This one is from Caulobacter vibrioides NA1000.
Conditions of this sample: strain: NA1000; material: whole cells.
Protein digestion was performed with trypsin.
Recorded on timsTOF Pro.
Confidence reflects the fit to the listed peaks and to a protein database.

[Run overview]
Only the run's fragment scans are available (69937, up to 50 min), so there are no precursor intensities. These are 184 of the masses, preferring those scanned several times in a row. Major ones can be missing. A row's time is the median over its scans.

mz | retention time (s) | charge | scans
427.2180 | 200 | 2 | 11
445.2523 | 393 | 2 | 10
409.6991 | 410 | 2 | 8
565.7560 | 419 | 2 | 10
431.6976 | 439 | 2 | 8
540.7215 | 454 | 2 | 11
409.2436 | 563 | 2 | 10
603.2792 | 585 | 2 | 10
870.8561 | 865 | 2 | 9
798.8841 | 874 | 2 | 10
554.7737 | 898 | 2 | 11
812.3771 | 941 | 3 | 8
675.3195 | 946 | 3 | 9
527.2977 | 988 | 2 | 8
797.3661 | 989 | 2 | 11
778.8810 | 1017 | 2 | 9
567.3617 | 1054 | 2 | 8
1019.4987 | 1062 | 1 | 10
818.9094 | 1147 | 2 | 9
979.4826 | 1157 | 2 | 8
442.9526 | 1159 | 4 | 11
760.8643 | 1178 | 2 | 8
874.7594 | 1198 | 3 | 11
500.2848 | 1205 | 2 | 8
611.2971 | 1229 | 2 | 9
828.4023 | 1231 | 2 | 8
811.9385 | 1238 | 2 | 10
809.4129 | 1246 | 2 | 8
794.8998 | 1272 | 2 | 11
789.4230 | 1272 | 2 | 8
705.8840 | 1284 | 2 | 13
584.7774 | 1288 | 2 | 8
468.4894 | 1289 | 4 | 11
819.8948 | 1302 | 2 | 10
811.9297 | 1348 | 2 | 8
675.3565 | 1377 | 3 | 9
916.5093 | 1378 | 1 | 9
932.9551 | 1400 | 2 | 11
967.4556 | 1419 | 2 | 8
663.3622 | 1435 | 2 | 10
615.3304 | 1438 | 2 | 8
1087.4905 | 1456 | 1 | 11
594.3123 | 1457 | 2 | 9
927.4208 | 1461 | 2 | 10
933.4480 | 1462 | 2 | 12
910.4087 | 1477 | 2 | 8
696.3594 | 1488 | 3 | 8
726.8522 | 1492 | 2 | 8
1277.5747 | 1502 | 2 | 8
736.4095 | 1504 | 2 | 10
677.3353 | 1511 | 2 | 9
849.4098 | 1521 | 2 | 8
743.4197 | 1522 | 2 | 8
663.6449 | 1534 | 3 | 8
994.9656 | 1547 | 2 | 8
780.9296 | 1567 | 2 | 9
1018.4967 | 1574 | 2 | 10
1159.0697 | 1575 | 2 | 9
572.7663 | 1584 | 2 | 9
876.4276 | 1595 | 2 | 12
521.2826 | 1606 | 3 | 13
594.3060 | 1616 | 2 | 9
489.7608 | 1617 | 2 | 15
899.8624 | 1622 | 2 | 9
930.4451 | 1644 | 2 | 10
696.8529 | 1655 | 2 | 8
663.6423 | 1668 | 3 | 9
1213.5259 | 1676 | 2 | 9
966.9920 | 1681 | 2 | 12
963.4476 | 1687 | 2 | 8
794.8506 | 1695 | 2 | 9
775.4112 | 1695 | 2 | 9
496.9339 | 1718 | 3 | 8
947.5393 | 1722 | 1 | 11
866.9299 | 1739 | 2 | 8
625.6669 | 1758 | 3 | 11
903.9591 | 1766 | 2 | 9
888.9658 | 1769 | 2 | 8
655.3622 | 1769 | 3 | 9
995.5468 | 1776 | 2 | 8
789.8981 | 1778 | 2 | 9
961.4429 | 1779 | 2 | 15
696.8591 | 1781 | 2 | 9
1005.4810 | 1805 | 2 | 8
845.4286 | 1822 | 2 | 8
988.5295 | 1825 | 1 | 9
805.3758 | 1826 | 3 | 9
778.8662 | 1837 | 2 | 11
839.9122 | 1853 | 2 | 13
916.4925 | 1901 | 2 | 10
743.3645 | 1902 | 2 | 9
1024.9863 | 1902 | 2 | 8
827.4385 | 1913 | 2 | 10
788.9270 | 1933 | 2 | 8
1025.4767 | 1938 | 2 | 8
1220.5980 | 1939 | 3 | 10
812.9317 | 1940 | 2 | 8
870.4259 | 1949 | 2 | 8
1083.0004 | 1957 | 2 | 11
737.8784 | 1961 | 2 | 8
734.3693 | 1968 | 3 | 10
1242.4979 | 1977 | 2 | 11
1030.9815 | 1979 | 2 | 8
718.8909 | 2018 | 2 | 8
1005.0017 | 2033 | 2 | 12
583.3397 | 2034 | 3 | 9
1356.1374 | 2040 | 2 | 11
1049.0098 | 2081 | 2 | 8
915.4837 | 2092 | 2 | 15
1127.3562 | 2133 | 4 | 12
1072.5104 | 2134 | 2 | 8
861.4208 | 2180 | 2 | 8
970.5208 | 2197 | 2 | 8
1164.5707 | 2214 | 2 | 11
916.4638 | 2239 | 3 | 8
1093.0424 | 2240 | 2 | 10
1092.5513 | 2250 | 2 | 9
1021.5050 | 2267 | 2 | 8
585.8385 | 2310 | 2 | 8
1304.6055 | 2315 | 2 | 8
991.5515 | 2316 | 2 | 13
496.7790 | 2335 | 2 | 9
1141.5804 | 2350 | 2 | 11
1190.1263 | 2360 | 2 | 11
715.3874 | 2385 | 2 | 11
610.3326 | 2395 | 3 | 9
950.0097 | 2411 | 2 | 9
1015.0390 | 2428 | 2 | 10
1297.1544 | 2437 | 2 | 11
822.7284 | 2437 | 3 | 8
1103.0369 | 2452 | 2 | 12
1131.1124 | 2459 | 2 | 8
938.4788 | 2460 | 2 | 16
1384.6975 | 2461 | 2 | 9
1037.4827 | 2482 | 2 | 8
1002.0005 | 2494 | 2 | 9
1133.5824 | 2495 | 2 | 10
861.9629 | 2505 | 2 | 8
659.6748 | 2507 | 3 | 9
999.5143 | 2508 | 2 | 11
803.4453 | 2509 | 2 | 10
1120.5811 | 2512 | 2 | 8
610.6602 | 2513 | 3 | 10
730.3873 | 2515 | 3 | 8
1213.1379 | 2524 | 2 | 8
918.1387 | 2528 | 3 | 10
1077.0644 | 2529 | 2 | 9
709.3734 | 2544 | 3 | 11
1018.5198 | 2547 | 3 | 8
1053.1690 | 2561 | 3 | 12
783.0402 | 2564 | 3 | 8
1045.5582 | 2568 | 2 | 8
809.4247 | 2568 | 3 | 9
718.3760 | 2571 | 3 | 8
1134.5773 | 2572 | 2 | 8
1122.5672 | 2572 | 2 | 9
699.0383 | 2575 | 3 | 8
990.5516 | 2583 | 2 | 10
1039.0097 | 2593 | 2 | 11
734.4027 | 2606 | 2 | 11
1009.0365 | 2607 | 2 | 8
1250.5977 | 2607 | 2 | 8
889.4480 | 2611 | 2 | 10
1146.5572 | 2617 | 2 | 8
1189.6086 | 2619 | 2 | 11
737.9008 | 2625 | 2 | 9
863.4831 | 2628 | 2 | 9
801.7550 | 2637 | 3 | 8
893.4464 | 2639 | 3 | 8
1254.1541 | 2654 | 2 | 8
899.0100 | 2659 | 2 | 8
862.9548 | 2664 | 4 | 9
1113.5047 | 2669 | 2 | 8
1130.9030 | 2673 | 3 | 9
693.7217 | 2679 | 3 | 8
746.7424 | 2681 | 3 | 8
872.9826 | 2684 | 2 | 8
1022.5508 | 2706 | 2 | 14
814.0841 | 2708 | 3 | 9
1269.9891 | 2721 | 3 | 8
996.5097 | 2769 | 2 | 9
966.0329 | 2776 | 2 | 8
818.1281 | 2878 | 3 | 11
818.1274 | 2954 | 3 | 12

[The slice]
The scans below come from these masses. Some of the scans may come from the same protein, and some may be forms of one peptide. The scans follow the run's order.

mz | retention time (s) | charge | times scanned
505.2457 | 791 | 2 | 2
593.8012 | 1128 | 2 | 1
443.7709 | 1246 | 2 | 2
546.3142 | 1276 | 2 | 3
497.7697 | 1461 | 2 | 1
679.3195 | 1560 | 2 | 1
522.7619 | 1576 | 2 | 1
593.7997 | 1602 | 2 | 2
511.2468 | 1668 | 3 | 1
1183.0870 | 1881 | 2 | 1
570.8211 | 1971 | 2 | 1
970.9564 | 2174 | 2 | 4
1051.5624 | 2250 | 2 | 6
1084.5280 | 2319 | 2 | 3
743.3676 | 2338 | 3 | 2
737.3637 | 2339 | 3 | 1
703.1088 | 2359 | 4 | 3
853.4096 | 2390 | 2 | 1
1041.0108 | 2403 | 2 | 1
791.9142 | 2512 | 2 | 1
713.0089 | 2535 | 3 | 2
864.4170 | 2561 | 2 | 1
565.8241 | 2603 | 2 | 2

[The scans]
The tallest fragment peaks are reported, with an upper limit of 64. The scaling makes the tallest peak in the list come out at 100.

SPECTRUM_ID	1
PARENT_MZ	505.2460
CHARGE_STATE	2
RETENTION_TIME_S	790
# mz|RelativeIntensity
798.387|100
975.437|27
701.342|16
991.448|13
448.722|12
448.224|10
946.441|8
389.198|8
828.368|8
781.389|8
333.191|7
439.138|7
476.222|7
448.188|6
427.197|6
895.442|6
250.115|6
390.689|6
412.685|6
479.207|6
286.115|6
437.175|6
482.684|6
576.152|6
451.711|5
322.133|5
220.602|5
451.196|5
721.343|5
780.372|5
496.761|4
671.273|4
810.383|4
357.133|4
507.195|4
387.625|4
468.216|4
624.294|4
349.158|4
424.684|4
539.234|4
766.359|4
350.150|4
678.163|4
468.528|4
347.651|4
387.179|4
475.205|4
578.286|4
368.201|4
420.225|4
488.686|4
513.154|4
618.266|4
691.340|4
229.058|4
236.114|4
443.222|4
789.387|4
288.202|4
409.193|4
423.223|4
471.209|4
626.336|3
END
Fragment annotation:
y2 +WK	333.191
y3 +S	420.225
y6 +GHS	701.342
y7 +P	798.387
y8 +P	895.442
y8^2+	448.224
y7-H2O	780.372
y7-H2O^2+	390.689
internal PPGHS	476.222
Call: NPPGHSSWK [99%]

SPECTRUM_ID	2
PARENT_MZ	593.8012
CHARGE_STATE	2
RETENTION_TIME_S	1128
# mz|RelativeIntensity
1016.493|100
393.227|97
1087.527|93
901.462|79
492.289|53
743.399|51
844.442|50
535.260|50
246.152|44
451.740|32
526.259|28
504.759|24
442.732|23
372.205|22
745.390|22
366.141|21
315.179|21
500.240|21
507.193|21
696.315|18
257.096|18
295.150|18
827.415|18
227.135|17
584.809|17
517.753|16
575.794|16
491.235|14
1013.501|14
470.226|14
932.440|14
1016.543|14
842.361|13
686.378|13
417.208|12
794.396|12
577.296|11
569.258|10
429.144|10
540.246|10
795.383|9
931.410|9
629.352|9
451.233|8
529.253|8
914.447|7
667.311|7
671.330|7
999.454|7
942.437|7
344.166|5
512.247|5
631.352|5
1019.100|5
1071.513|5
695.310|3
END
Fragment annotation:
y2 +AR	246.152
y3 +F	393.227
y4 +V	492.289
y5 +H	629.352
y6 +G	686.378
y7 +G	743.399
y7^2+	372.205
y8 +T	844.442
y9 +G	901.462
y9^2+	451.233
y10 +D	1016.493
y11 +A	1087.527
b8	695.310
y8-NH3	827.415
y10-NH3	999.454
y10-NH3^2+	500.240
y11-H2O^2+	535.260
b7-H2O	540.246
a8	667.311
Call: VADGTGGHVFAR [99%]

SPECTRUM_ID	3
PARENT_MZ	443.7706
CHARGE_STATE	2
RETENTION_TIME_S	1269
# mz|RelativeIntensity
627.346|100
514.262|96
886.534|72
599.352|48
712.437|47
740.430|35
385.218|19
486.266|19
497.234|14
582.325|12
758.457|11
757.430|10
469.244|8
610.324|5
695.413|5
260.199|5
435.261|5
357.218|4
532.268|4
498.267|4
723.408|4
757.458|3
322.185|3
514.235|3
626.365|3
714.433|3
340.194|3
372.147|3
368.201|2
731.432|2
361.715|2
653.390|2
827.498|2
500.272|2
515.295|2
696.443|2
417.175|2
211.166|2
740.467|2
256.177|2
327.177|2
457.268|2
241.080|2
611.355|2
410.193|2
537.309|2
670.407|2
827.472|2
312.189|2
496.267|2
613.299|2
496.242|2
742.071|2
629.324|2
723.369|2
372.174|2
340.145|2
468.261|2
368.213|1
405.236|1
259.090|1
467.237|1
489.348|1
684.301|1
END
Fragment annotation:
y2 +LK	260.199
b2 +RV	256.177
b3 +E	385.218
b4 +E	514.262
b5 +L	627.346
b6 +L	740.430
b4-NH3	497.234
b5-NH3	610.324
b6-NH3	723.408
b6-H2O^2+	361.715
a4	486.266
a5	599.352
a6	712.437
precursor-NH3^2+	435.261
precursor	886.534
internal EE-H2O	241.080
internal EE	259.090
internal EEL	372.174
Call: RVEELLK [90%]

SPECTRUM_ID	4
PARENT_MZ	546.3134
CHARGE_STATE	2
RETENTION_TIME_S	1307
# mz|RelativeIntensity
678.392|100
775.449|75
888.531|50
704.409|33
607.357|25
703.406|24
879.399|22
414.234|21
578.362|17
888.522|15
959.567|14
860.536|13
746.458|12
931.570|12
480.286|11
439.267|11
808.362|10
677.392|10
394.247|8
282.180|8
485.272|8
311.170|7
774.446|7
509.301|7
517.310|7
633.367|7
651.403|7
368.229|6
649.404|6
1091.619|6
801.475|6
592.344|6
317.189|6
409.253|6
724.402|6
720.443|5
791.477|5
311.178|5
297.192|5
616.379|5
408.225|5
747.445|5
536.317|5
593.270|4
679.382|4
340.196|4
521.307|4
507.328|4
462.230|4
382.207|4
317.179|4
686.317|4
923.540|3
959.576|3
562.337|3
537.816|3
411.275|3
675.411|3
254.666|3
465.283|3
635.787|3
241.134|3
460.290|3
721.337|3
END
Fragment annotation:
y4	317.179
y5 +P	414.234
y6 +A	485.272
y9 +PAA	724.402
y11 +AK	923.540
b4	368.229
b5 +P	465.283
b6 +A	536.317
b7 +A	607.357
b8 +A	678.392
b9 +P	775.449
b10 +L	888.531
b11 +A	959.567
b11^2+	480.286
a10	860.536
a11	931.570
precursor	1091.619
internal APL	282.180
internal PAK	297.192
internal PAAA	311.170
internal PAKP	394.247
internal PAAAP	408.225
internal PAAAPL	521.307
Call: APAKPAAAPLAGG [99%]
Likely co-fragmented peptide: TIASQMESAR [z=2] - y4 462.230, y5 593.270, y7 808.362, y8 879.399

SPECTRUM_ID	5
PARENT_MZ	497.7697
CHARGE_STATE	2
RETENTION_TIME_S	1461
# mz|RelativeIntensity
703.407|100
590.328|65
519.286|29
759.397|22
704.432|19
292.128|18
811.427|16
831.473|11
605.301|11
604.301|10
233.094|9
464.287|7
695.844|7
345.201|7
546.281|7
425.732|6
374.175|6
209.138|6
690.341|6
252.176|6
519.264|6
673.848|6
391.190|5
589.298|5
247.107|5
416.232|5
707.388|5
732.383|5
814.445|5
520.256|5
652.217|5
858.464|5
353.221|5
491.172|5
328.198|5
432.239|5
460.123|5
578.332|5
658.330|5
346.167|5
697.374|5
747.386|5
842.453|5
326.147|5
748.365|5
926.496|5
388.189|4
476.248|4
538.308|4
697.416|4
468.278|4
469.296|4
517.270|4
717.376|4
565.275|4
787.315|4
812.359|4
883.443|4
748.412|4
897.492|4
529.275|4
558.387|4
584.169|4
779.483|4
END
Fragment annotation:
y5	519.286
y6 +A	590.328
y7 +L	703.407
y8 +Q	831.473
y8^2+	416.232
b2 +YQ	292.128
b4 +LA	476.248
y8-NH3	814.445
b3-NH3	388.189
Call: YQLASAVSR [99%]

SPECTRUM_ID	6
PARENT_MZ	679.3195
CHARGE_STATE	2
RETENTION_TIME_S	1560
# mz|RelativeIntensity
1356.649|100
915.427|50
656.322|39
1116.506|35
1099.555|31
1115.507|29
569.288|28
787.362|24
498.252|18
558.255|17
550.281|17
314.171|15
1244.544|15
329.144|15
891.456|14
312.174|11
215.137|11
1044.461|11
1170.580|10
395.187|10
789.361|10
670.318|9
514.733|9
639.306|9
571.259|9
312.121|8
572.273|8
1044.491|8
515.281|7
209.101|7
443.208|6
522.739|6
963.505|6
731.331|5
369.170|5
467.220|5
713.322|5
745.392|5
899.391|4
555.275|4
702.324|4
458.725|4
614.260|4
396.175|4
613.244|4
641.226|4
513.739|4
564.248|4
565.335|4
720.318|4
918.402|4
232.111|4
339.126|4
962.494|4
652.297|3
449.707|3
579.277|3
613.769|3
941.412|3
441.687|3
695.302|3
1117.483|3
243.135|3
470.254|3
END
Fragment annotation:
y2 +HR	312.174
y3 +W	498.252
y4 +A	569.288
y5 +S	656.322
y6 +M	787.362
y7 +Q	915.427
y8 +E	1044.461
y8^2+	522.739
y9 +A	1115.507
y9^2+	558.255
y10 +E	1244.544
b2 +LE	243.135
b3 +A	314.171
b4 +E	443.208
b6 +QM	702.324
y5-NH3	639.306
y7-NH3^2+	449.707
y8-H2O^2+	513.739
y10-H2O^2+	613.769
y10-NH3^2+	614.260
a2	215.137
precursor-H2O^2+	670.318
internal AEQ	329.144
y9 isotope	1116.506
Call: LEAEQMSAWHR [99%]

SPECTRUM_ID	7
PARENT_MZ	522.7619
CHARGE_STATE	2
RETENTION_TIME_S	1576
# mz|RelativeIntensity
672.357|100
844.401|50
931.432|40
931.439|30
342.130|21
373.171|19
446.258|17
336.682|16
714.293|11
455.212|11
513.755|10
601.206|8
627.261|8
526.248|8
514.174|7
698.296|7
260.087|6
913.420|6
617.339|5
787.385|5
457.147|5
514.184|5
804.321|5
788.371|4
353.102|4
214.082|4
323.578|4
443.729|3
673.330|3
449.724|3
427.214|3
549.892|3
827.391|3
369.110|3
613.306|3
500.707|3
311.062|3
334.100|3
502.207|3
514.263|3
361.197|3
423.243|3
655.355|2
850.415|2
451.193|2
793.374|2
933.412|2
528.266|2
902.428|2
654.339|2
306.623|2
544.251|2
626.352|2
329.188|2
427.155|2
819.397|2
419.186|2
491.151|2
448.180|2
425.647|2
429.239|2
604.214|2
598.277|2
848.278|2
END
Fragment annotation:
y4	446.258
y6 +PE	672.357
y6^2+	336.682
y7 +D	787.385
y8 +G	844.401
y9 +S	931.439
b4	373.171
b7 +PED	714.293
b8 +I	827.391
y4-NH3	429.239
y6-H2O	654.339
y9-H2O	913.420
precursor-H2O^2+	513.755
internal SGD	260.087
internal DPE	342.130
internal PEDI	455.212
internal PEDIA	526.248
Call: LSGDPEDIAK [99%]

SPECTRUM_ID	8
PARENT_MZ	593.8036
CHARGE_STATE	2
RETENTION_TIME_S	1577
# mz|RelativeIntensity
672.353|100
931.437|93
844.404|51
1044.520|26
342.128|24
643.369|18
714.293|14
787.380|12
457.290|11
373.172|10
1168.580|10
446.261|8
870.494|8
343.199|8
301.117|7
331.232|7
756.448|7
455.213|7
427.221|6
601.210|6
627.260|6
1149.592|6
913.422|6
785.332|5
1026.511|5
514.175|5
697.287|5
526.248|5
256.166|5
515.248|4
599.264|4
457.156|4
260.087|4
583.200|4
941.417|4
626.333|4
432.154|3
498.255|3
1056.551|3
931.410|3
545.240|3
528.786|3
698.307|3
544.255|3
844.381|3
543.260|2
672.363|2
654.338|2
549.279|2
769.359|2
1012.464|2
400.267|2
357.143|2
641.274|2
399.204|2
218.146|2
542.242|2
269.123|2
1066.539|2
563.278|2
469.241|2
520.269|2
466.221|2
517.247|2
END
Relative to scan 7, the neutral mass is about 142.08 Da heavier. Shared peaks include scan 7's y4, y6, y7, y8 and y9. Shifted by that mass: scan 7's b4 to 515.248 (b6 here).
Fragment annotation:
y2 +AK	218.146
y3 +I	331.232
y4 +D	446.261
y6 +PE	672.353
y7 +D	787.380
y8 +G	844.404
y9 +S	931.437
y9^2+	466.221
y10 +L	1044.520
b3 +AAL	256.166
b4 +S	343.199
b6 +GD	515.248
y6-H2O	654.338
y7-H2O	769.359
y9-H2O	913.422
y10-H2O	1026.511
y11-H2O^2+	549.279
internal SGD	260.087
internal DPE	342.128
internal SGDP	357.143
internal LSGD	373.172
internal PEDI	455.213
internal DPED	457.156
internal PEDIA	526.248
Call: AALSGDPEDIAK [99%]

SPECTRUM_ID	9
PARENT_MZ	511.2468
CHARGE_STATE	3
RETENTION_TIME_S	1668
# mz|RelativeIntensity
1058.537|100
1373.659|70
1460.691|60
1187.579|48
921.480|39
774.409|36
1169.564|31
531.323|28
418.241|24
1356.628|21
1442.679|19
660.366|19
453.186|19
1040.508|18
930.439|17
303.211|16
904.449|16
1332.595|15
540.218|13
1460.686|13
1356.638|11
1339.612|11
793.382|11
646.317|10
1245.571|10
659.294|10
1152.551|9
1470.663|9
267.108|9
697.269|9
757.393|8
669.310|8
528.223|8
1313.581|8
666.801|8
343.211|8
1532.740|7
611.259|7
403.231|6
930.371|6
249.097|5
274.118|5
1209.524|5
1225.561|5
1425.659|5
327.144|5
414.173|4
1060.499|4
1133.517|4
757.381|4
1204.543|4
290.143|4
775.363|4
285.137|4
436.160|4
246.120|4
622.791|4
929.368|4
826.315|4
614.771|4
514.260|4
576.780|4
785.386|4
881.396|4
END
Fragment annotation:
y2 +RK	303.211
y3 +D	418.241
y4 +L	531.323
y5 +E	660.366
y6 +N	774.409
y7 +F	921.480
y8 +H	1058.537
y9 +E	1187.579
y10 +W	1373.659
y11 +S	1460.691
b5	611.259
y6-NH3	757.381
y7-NH3	904.449
y9-H2O	1169.564
y10-NH3	1356.638
y11-H2O	1442.679
b3-H2O	327.144
internal EH-H2O	249.097
internal EH	267.108
internal SW	274.118
internal EHF	414.173
internal WEH	453.186
internal ELDR	514.260
internal EHFN	528.223
internal SWEH	540.218
Call: ASWEHFNELDRK [99%]

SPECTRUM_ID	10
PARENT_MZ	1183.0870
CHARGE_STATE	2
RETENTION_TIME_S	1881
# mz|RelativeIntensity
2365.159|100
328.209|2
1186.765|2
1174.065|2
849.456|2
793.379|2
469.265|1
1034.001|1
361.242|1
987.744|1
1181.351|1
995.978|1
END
Fragment annotation:
y3 +ITK	361.242
y7	849.456
y19^2+	1034.001
precursor-H2O^2+	1174.065
precursor	2365.159
Call: AGGLGIIETSSGETENC(cam)KAEITK [60%]

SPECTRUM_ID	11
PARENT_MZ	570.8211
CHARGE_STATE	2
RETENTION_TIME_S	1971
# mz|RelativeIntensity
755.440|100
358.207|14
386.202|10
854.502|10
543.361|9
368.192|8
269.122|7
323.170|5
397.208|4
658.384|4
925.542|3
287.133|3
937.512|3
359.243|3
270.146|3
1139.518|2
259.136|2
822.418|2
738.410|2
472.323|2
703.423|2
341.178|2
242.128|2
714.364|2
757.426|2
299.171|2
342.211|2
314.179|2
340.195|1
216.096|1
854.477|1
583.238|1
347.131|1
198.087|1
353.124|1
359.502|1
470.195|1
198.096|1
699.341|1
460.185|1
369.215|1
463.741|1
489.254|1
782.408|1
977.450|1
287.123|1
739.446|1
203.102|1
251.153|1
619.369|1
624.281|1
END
Fragment annotation:
y3 +LAR	359.243
y4 +I	472.323
y5 +A	543.361
y6 +D	658.384
y7 +P	755.440
y8 +V	854.502
y9 +A	925.542
b3 +AGS	216.096
b4 +A	287.133
b5 +V	386.202
b9	782.408
y3-NH3	342.211
y7-NH3	738.410
y7-H2O^2+	369.215
b3-H2O	198.087
b4-H2O	269.122
b5-H2O	368.192
a5	358.207
internal PDAI	397.208
Call: AGSAVPDAILAR [99%]

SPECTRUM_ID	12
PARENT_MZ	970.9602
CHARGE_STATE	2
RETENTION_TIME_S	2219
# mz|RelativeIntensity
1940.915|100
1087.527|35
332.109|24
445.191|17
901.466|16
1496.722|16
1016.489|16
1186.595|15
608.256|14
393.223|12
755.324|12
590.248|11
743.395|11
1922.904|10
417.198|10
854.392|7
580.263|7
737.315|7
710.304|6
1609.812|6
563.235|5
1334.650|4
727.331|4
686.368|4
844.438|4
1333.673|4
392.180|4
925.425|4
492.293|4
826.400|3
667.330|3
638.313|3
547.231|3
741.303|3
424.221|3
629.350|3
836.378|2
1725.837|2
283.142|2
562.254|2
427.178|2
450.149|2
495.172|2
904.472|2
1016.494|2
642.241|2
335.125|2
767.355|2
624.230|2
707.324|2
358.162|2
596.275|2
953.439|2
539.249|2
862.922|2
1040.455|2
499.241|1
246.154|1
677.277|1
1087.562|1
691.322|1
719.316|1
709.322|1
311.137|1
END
Relative to scan 2, this peptide measures about 754.32 Da heavier. The peaks in common include that scan's y4, y5, y6, y7, y8, y9, y10 and y11.
Fragment annotation:
y2 +AR	246.154
y3 +F	393.223
y4 +V	492.293
y5 +H	629.350
y6 +G	686.368
y7 +G	743.395
y8 +T	844.438
y9 +G	901.466
y10 +D	1016.489
y11 +A	1087.527
y12 +V	1186.595
y13 +F	1333.673
y13^2+	667.330
y14 +Y	1496.722
y15 +L	1609.812
y16^2+ +D	862.922
b3 +SED	332.109
b4 +L	445.191
b5 +Y	608.256
b6 +F	755.324
b7 +V	854.392
b8 +A	925.425
b9 +D	1040.455
b4-H2O	427.178
b5-H2O	590.248
b6-H2O	737.315
b7-H2O	836.378
a4	417.198
a5	580.263
a6	727.331
a7	826.400
precursor	1940.915
internal YF-CO	283.142
internal YF	311.137
internal EDL	358.162
internal DLY	392.180
internal LYF	424.221
internal DLYF	539.249
Call: SEDLYFVADGTGGHVFAR [99%]

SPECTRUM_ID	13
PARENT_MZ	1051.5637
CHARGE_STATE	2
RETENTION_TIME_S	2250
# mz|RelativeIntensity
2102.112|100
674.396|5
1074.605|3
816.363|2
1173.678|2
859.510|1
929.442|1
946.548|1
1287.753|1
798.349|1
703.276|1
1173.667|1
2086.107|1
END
Fragment annotation:
y6	674.396
y8 +GK	859.510
y9 +S	946.548
y10 +Q	1074.605
y11 +V	1173.678
b6	703.276
b7 +L	816.363
b8 +L	929.442
b7-H2O	798.349
precursor	2102.112
Call: LEDDETLLVQSGKPVGVFR [90%]

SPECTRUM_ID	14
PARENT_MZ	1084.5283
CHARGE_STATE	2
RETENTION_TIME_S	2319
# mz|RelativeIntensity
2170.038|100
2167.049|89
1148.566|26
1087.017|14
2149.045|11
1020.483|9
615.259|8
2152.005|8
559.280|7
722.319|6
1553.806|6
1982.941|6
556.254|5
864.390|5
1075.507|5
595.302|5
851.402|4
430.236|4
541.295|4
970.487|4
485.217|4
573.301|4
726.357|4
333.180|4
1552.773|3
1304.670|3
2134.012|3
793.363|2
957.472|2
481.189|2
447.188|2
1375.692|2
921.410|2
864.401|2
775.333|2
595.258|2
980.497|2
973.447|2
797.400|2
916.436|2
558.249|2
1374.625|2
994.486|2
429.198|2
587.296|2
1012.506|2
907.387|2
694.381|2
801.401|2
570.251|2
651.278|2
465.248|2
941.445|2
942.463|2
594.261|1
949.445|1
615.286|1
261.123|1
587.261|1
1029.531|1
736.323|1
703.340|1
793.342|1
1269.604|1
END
Fragment annotation:
y5	573.301
y7 +DY	851.402
y10 +PTV	1148.566
y12 +GV	1304.670
y13 +A	1375.692
b4	447.188
b5 +F	594.261
b6 +Q	722.319
b7 +A	793.363
b8 +A	864.390
b9 +G	921.410
b10 +V	1020.483
b7-H2O	775.333
precursor-H2O^2+	1075.507
Call: AM(ox)LDFQAAGVPTVDYGNNIR [90%]

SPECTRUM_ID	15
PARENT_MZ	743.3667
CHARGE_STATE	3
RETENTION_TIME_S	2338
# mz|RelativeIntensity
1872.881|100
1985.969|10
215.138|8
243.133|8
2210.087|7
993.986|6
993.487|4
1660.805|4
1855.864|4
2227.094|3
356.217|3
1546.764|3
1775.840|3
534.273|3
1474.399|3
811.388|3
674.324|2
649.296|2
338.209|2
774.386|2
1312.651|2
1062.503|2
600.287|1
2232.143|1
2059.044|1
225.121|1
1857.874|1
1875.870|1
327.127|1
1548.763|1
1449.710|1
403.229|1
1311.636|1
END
Fragment annotation:
y4	403.229
y5 +M	534.273
y6 +D	649.296
y9 +NWL	1062.503
y10^2+ +H	600.287
y11 +L	1312.651
y12 +H	1449.710
y13 +P	1546.764
y14 +N	1660.805
y15 +D	1775.840
y16 +P	1872.881
y17 +I	1985.969
y17^2+	993.487
b2 +EL	243.133
b3 +I	356.217
y16-NH3	1855.864
b2-H2O	225.121
b3-H2O	338.209
a2	215.138
internal PDNPHL	674.324
y17^2+ isotope	993.986
Call: ELIPDNPHLHNWLDMAGQK [99%]

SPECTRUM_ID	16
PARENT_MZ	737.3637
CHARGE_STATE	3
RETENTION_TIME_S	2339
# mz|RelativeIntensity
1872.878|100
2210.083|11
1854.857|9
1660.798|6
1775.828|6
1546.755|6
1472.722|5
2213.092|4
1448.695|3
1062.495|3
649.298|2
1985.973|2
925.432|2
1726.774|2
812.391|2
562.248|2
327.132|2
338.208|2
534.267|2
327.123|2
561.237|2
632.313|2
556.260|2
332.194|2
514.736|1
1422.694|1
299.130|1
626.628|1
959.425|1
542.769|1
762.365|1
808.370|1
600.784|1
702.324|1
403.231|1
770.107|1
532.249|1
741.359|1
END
Against scan 15, the neutral mass is about 18.01 Da lighter. Recurring here: that scan's y5, y6, y9, y13, y14, y15, y16 and y17. Shifted by that mass: scan 15's b3 to 338.208.
Fragment annotation:
y3 +GQK	332.194
y4 +A	403.231
y5 +M	534.267
y6 +D	649.298
y9 +NWL	1062.495
y13	1546.755
y14 +N	1660.798
y15 +D	1775.828
y16 +P	1872.878
y17 +I	1985.973
b3 +(pyro)-ELI	338.208
b12	1448.695
y16-H2O	1854.857
precursor	2210.083
internal PDN	327.132
internal PDNPH	561.237
Call: (pyro)-ELIPDNPHLHNWLDMAGQK [70%]

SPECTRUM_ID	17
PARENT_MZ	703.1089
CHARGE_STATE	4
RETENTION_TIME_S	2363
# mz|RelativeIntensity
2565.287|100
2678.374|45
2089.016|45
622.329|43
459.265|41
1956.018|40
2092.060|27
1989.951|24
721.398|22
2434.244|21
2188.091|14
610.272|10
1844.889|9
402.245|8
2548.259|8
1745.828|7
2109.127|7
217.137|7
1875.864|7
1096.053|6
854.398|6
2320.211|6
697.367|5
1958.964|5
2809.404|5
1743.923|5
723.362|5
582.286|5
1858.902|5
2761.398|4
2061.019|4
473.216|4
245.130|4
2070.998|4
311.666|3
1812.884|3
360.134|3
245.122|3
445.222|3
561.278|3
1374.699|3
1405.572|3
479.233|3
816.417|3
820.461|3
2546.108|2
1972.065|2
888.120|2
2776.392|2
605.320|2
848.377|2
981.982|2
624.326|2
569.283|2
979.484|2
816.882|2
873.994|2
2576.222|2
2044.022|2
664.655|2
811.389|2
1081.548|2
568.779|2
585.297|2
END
Fragment annotation:
y4	402.245
y5 +G	459.265
y6 +Y	622.329
y6^2+	311.666
y7 +V	721.398
y8 +V	820.461
y16	1743.923
y18 +PD	1956.018
y21 +NLH	2320.211
y22 +N	2434.244
y23 +M	2565.287
y24 +L	2678.374
b2 +ML	245.130
b7	854.398
b17	1989.951
b18 +V	2089.016
b19 +V	2188.091
y23-NH3	2548.259
b18-H2O	2070.998
a2	217.137
a18	2061.019
precursor	2809.404
internal MNN	360.134
internal LMNN	473.216
internal NNLH	479.233
Call: MLMNNLHPDVAERPEELVVYGGIGR [90%]

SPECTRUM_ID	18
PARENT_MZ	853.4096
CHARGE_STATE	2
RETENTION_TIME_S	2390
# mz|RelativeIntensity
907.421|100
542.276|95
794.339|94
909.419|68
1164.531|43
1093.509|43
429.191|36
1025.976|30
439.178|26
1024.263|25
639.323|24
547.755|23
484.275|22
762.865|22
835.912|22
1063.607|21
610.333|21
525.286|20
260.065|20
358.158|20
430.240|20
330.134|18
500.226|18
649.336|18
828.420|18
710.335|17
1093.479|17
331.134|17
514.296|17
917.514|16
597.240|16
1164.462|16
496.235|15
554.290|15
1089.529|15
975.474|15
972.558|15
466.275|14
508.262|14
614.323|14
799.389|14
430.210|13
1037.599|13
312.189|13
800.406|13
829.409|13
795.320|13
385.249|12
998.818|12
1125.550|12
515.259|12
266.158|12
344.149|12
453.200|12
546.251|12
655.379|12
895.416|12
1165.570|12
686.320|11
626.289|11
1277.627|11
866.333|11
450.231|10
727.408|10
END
Fragment annotation:
y7	794.339
y8 +I	907.421
y9 +W	1093.509
y10 +A	1164.531
y11 +L	1277.627
y11^2+	639.323
b3 +VEE	358.158
b4 +A	429.191
b5 +L	542.276
b7 +AW	799.389
Call: VEEALAWIEESC(cam)AAK [90%]

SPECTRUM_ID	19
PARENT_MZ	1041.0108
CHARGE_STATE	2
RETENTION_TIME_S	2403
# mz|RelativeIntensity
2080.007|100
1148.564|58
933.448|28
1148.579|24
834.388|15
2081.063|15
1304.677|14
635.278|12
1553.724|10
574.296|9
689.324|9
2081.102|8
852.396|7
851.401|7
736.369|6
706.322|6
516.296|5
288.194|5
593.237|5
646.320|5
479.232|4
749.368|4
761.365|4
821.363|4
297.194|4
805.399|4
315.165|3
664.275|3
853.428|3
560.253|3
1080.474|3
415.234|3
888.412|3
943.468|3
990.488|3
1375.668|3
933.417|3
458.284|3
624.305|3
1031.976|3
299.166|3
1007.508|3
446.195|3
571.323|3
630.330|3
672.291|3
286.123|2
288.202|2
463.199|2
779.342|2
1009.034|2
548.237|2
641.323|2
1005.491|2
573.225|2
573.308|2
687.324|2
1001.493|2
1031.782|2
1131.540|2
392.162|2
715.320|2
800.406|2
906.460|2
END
Against scan 14, the neutral mass is about 87.03 Da lighter. Shared peaks include that scan's y5, y7, y10 and y12. Shifted by that mass: that scan's b6 to 635.278 (b5 here), b7 to 706.322 (b6 here), b9 to 834.388 (b8 here), b10 to 933.448 (b9 here).
Fragment annotation:
y2 +IR	288.202
y4 +NN	516.296
y5 +G	573.308
y6 +Y	736.369
y7 +D	851.401
y10 +PTV	1148.564
y12 +GV	1304.677
b5	635.278
b6 +A	706.322
b8 +AG	834.388
b9 +V	933.448
b11 +PT	1131.540
Call: MLDFQAAGVPTVDYGNNIR [99%]

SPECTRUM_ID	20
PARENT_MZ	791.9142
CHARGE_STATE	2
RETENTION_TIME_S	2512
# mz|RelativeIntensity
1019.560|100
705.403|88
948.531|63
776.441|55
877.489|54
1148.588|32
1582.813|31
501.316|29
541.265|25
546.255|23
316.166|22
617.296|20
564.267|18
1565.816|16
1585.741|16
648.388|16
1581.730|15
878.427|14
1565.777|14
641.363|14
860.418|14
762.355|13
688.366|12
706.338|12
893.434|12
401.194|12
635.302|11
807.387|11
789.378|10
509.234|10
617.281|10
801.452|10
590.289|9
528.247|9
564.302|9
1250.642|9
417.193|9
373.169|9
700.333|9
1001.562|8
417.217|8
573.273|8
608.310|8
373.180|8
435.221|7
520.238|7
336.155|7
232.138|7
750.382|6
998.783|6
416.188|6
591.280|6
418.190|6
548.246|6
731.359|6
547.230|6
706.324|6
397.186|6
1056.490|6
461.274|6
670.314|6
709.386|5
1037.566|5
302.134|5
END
Fragment annotation:
y2 +GR	232.138
y5 +GVI	501.316
y6 +F	648.388
y7 +G	705.403
y8 +A	776.441
y9 +T	877.489
y10 +A	948.531
y11 +A	1019.560
y12 +E	1148.588
b4	435.221
b5 +E	564.267
b6 +A	635.302
b7 +A	706.338
b8 +T	807.387
b9 +A	878.427
y7-NH3	688.366
y11-H2O	1001.562
y15-H2O^2+	709.386
b3-H2O	316.166
b4-H2O	417.217
b5-H2O	546.255
b6-H2O	617.296
b8-H2O	789.378
b9-H2O	860.418
precursor	1582.813
internal TEA	302.134
internal TEAA	373.169
Call: FSVTEAATAGFGVIGR [99%]

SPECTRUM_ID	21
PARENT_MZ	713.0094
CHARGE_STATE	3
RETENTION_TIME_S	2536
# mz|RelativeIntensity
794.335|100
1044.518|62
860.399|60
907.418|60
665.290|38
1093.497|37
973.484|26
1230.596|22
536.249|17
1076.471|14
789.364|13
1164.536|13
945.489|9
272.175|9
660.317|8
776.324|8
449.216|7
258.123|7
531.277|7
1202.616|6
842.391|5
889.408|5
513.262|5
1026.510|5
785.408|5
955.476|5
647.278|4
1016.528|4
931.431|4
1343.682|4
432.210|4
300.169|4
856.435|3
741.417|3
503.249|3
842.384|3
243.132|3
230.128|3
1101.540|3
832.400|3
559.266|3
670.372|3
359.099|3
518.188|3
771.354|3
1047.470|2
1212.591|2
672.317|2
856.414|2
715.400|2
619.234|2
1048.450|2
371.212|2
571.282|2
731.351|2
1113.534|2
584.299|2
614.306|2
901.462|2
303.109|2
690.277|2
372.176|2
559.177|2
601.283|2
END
Against scan 18, the neutral mass is about 431.20 Da heavier. The peaks in common include that scan's y7, y8, y9 and y10. Shifted by that mass: that scan's b3 to 789.364 (b7 here), b4 to 860.399 (b8 here), b5 to 973.484 (b9 here), b7 to 1230.596 (b11 here).
Fragment annotation:
y4	449.216
y5 +S	536.249
y6 +E	665.290
y7 +E	794.335
y8 +I	907.418
y9 +W	1093.497
y10 +A	1164.536
b4	432.210
b5 +V	531.277
b6 +E	660.317
b7 +E	789.364
b8 +A	860.399
b9 +L	973.484
b10 +A	1044.518
b11 +W	1230.596
b12 +I	1343.682
y6-H2O	647.278
y7-H2O	776.324
y8-H2O	889.408
y9-NH3	1076.471
b5-H2O	513.262
b7-H2O	771.354
b8-H2O	842.391
b9-H2O	955.476
b10-H2O	1026.510
b11-H2O	1212.591
a8	832.400
a9	945.489
a10	1016.528
internal AW-CO	230.128
internal IE	243.132
internal AW	258.123
internal WI-CO	272.175
internal WI	300.169
internal C(cam)AA	303.109
internal IEE	372.176
Call: STDKVEEALAWIEESC(cam)AAK [99%]

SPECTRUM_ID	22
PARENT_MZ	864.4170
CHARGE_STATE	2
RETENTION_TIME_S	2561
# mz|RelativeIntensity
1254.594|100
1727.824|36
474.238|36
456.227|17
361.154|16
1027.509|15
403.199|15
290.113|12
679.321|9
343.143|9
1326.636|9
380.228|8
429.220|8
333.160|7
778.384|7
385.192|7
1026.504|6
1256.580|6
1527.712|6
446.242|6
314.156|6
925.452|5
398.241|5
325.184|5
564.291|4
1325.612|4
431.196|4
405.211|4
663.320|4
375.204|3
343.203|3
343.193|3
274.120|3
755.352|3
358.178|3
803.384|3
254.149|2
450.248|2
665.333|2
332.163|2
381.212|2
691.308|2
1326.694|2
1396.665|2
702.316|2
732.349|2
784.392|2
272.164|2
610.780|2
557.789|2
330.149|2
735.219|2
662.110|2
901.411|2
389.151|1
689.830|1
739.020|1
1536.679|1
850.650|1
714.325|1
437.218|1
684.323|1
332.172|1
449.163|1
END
Fragment annotation:
y3 +QFR	450.248
y4 +N	564.291
y5 +D	679.321
y6 +V	778.384
y7 +F	925.452
y8 +T	1026.504
y10 +PM	1254.594
y11 +A	1325.612
y11^2+	663.320
y12 +A	1396.665
y13 +M	1527.712
b3 +LSM	332.163
b4 +A	403.199
b5 +A	474.238
b8 +PMT	803.384
y12-H2O^2+	689.830
y13-H2O^2+	755.352
b3-H2O	314.156
b4-H2O	385.192
b5-H2O	456.227
b7-H2O	684.323
b14-NH3	1536.679
a4	375.204
a5	446.242
precursor	1727.824
internal MAA	274.120
internal PMT	330.149
internal SMAA	361.154
internal PMTFVD	691.308
Call: LSMAAPMTFVDNQFR [99%]

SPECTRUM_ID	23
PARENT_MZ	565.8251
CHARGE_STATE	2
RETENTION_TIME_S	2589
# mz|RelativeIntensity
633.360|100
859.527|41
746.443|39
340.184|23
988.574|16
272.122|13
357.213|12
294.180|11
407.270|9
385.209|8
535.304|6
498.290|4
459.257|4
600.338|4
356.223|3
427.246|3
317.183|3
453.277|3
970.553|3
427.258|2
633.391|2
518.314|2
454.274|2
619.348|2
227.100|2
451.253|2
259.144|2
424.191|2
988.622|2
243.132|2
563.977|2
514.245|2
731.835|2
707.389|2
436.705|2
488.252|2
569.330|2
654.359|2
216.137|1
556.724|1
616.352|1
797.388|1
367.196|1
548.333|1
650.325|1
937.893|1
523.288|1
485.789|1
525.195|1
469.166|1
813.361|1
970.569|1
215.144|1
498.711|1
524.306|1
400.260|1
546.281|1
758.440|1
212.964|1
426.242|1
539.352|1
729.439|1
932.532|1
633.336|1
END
Fragment annotation:
y2 +FK	294.180
y3 +L	407.270
y5 +PE	633.360
y5^2+	317.183
y6 +L	746.443
y7 +L	859.527
y8 +E	988.574
b3 +AAE	272.122
b4 +L	385.209
b5 +L	498.290
y8-H2O	970.569
y8-H2O^2+	485.789
b4-H2O	367.196
a4	357.213
internal PE	227.100
internal EL	243.132
internal LPE	340.184
Call: AAELLPELFK [99%]

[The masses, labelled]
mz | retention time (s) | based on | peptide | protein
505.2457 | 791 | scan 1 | NPPGHSSWK | murB
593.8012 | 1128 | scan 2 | VADGTGGHVFAR | mltG
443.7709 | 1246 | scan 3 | RVEELLK | cysA
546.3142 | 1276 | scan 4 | APAKPAAAPLAGG | mltG
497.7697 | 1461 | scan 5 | YQLASAVSR | 2-nitropropane dioxygenase family protein (A0A0H3C7X3)
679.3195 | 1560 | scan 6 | LEAEQMSAWHR | Cupin superfamily protein (A0A0H3C403)
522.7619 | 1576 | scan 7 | LSGDPEDIAK | hutU
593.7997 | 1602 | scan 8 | AALSGDPEDIAK | hutU
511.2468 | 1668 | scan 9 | ASWEHFNELDRK | hutU
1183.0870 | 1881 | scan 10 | AGGLGIIETSSGETENC(cam)KAEITK (uncertain) | 2-nitropropane dioxygenase family protein (A0A0H3C7X3), if the peptide is right
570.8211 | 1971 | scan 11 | AGSAVPDAILAR | murB
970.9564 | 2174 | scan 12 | SEDLYFVADGTGGHVFAR | mltG
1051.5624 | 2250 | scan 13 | LEDDETLLVQSGKPVGVFR | hutU
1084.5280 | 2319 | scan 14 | AM(ox)LDFQAAGVPTVDYGNNIR | hutU
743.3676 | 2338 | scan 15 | ELIPDNPHLHNWLDMAGQK | hutU
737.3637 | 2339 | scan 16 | (pyro)-ELIPDNPHLHNWLDMAGQK (uncertain) | hutU, if the peptide is right
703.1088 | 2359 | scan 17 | MLMNNLHPDVAERPEELVVYGGIGR | hutU
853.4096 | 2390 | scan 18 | VEEALAWIEESC(cam)AAK | hutU
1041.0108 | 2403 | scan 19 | MLDFQAAGVPTVDYGNNIR | hutU
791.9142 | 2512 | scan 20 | FSVTEAATAGFGVIGR | Conserved transmembrane protein (A0A0H3C9N7)
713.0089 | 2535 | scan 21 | STDKVEEALAWIEESC(cam)AAK | hutU
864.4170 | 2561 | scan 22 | LSMAAPMTFVDNQFR | Conserved transmembrane protein (A0A0H3C9N7)
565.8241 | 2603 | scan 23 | AAELLPELFK | hutU

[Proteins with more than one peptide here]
- Scans 1 and 11: 2 peptides of UDP-N-acetylenolpyruvoylglucosamine reductase (murB, B8H085). These scans cover residues 97-108 and 227-235 of its 301 residues.
- Scans 2, 4 and 12: 3 peptides of Endolytic murein transglycosylase (mltG, A0A0H3C7B6). These scans cover residues 314-331 and 354-366 of its 366 residues.
- Scans 7, 8, 9, 13, 14, 15, 17, 18, 19, 21 and 23: 11 peptides of Urocanate hydratase (hutU, B8H2R9). These scans cover residues 31-55, 73-91, 111-122, 213-231, 242-251, 307-326, 362-373 and 380-398 of its 554 residues. Scan 16 may belong here too.
- Scans 20 and 22: 2 peptides of Conserved transmembrane protein (CCNA_02680, A0A0H3C9N7). These scans cover residues 4-19 and 189-203 of its 312 residues.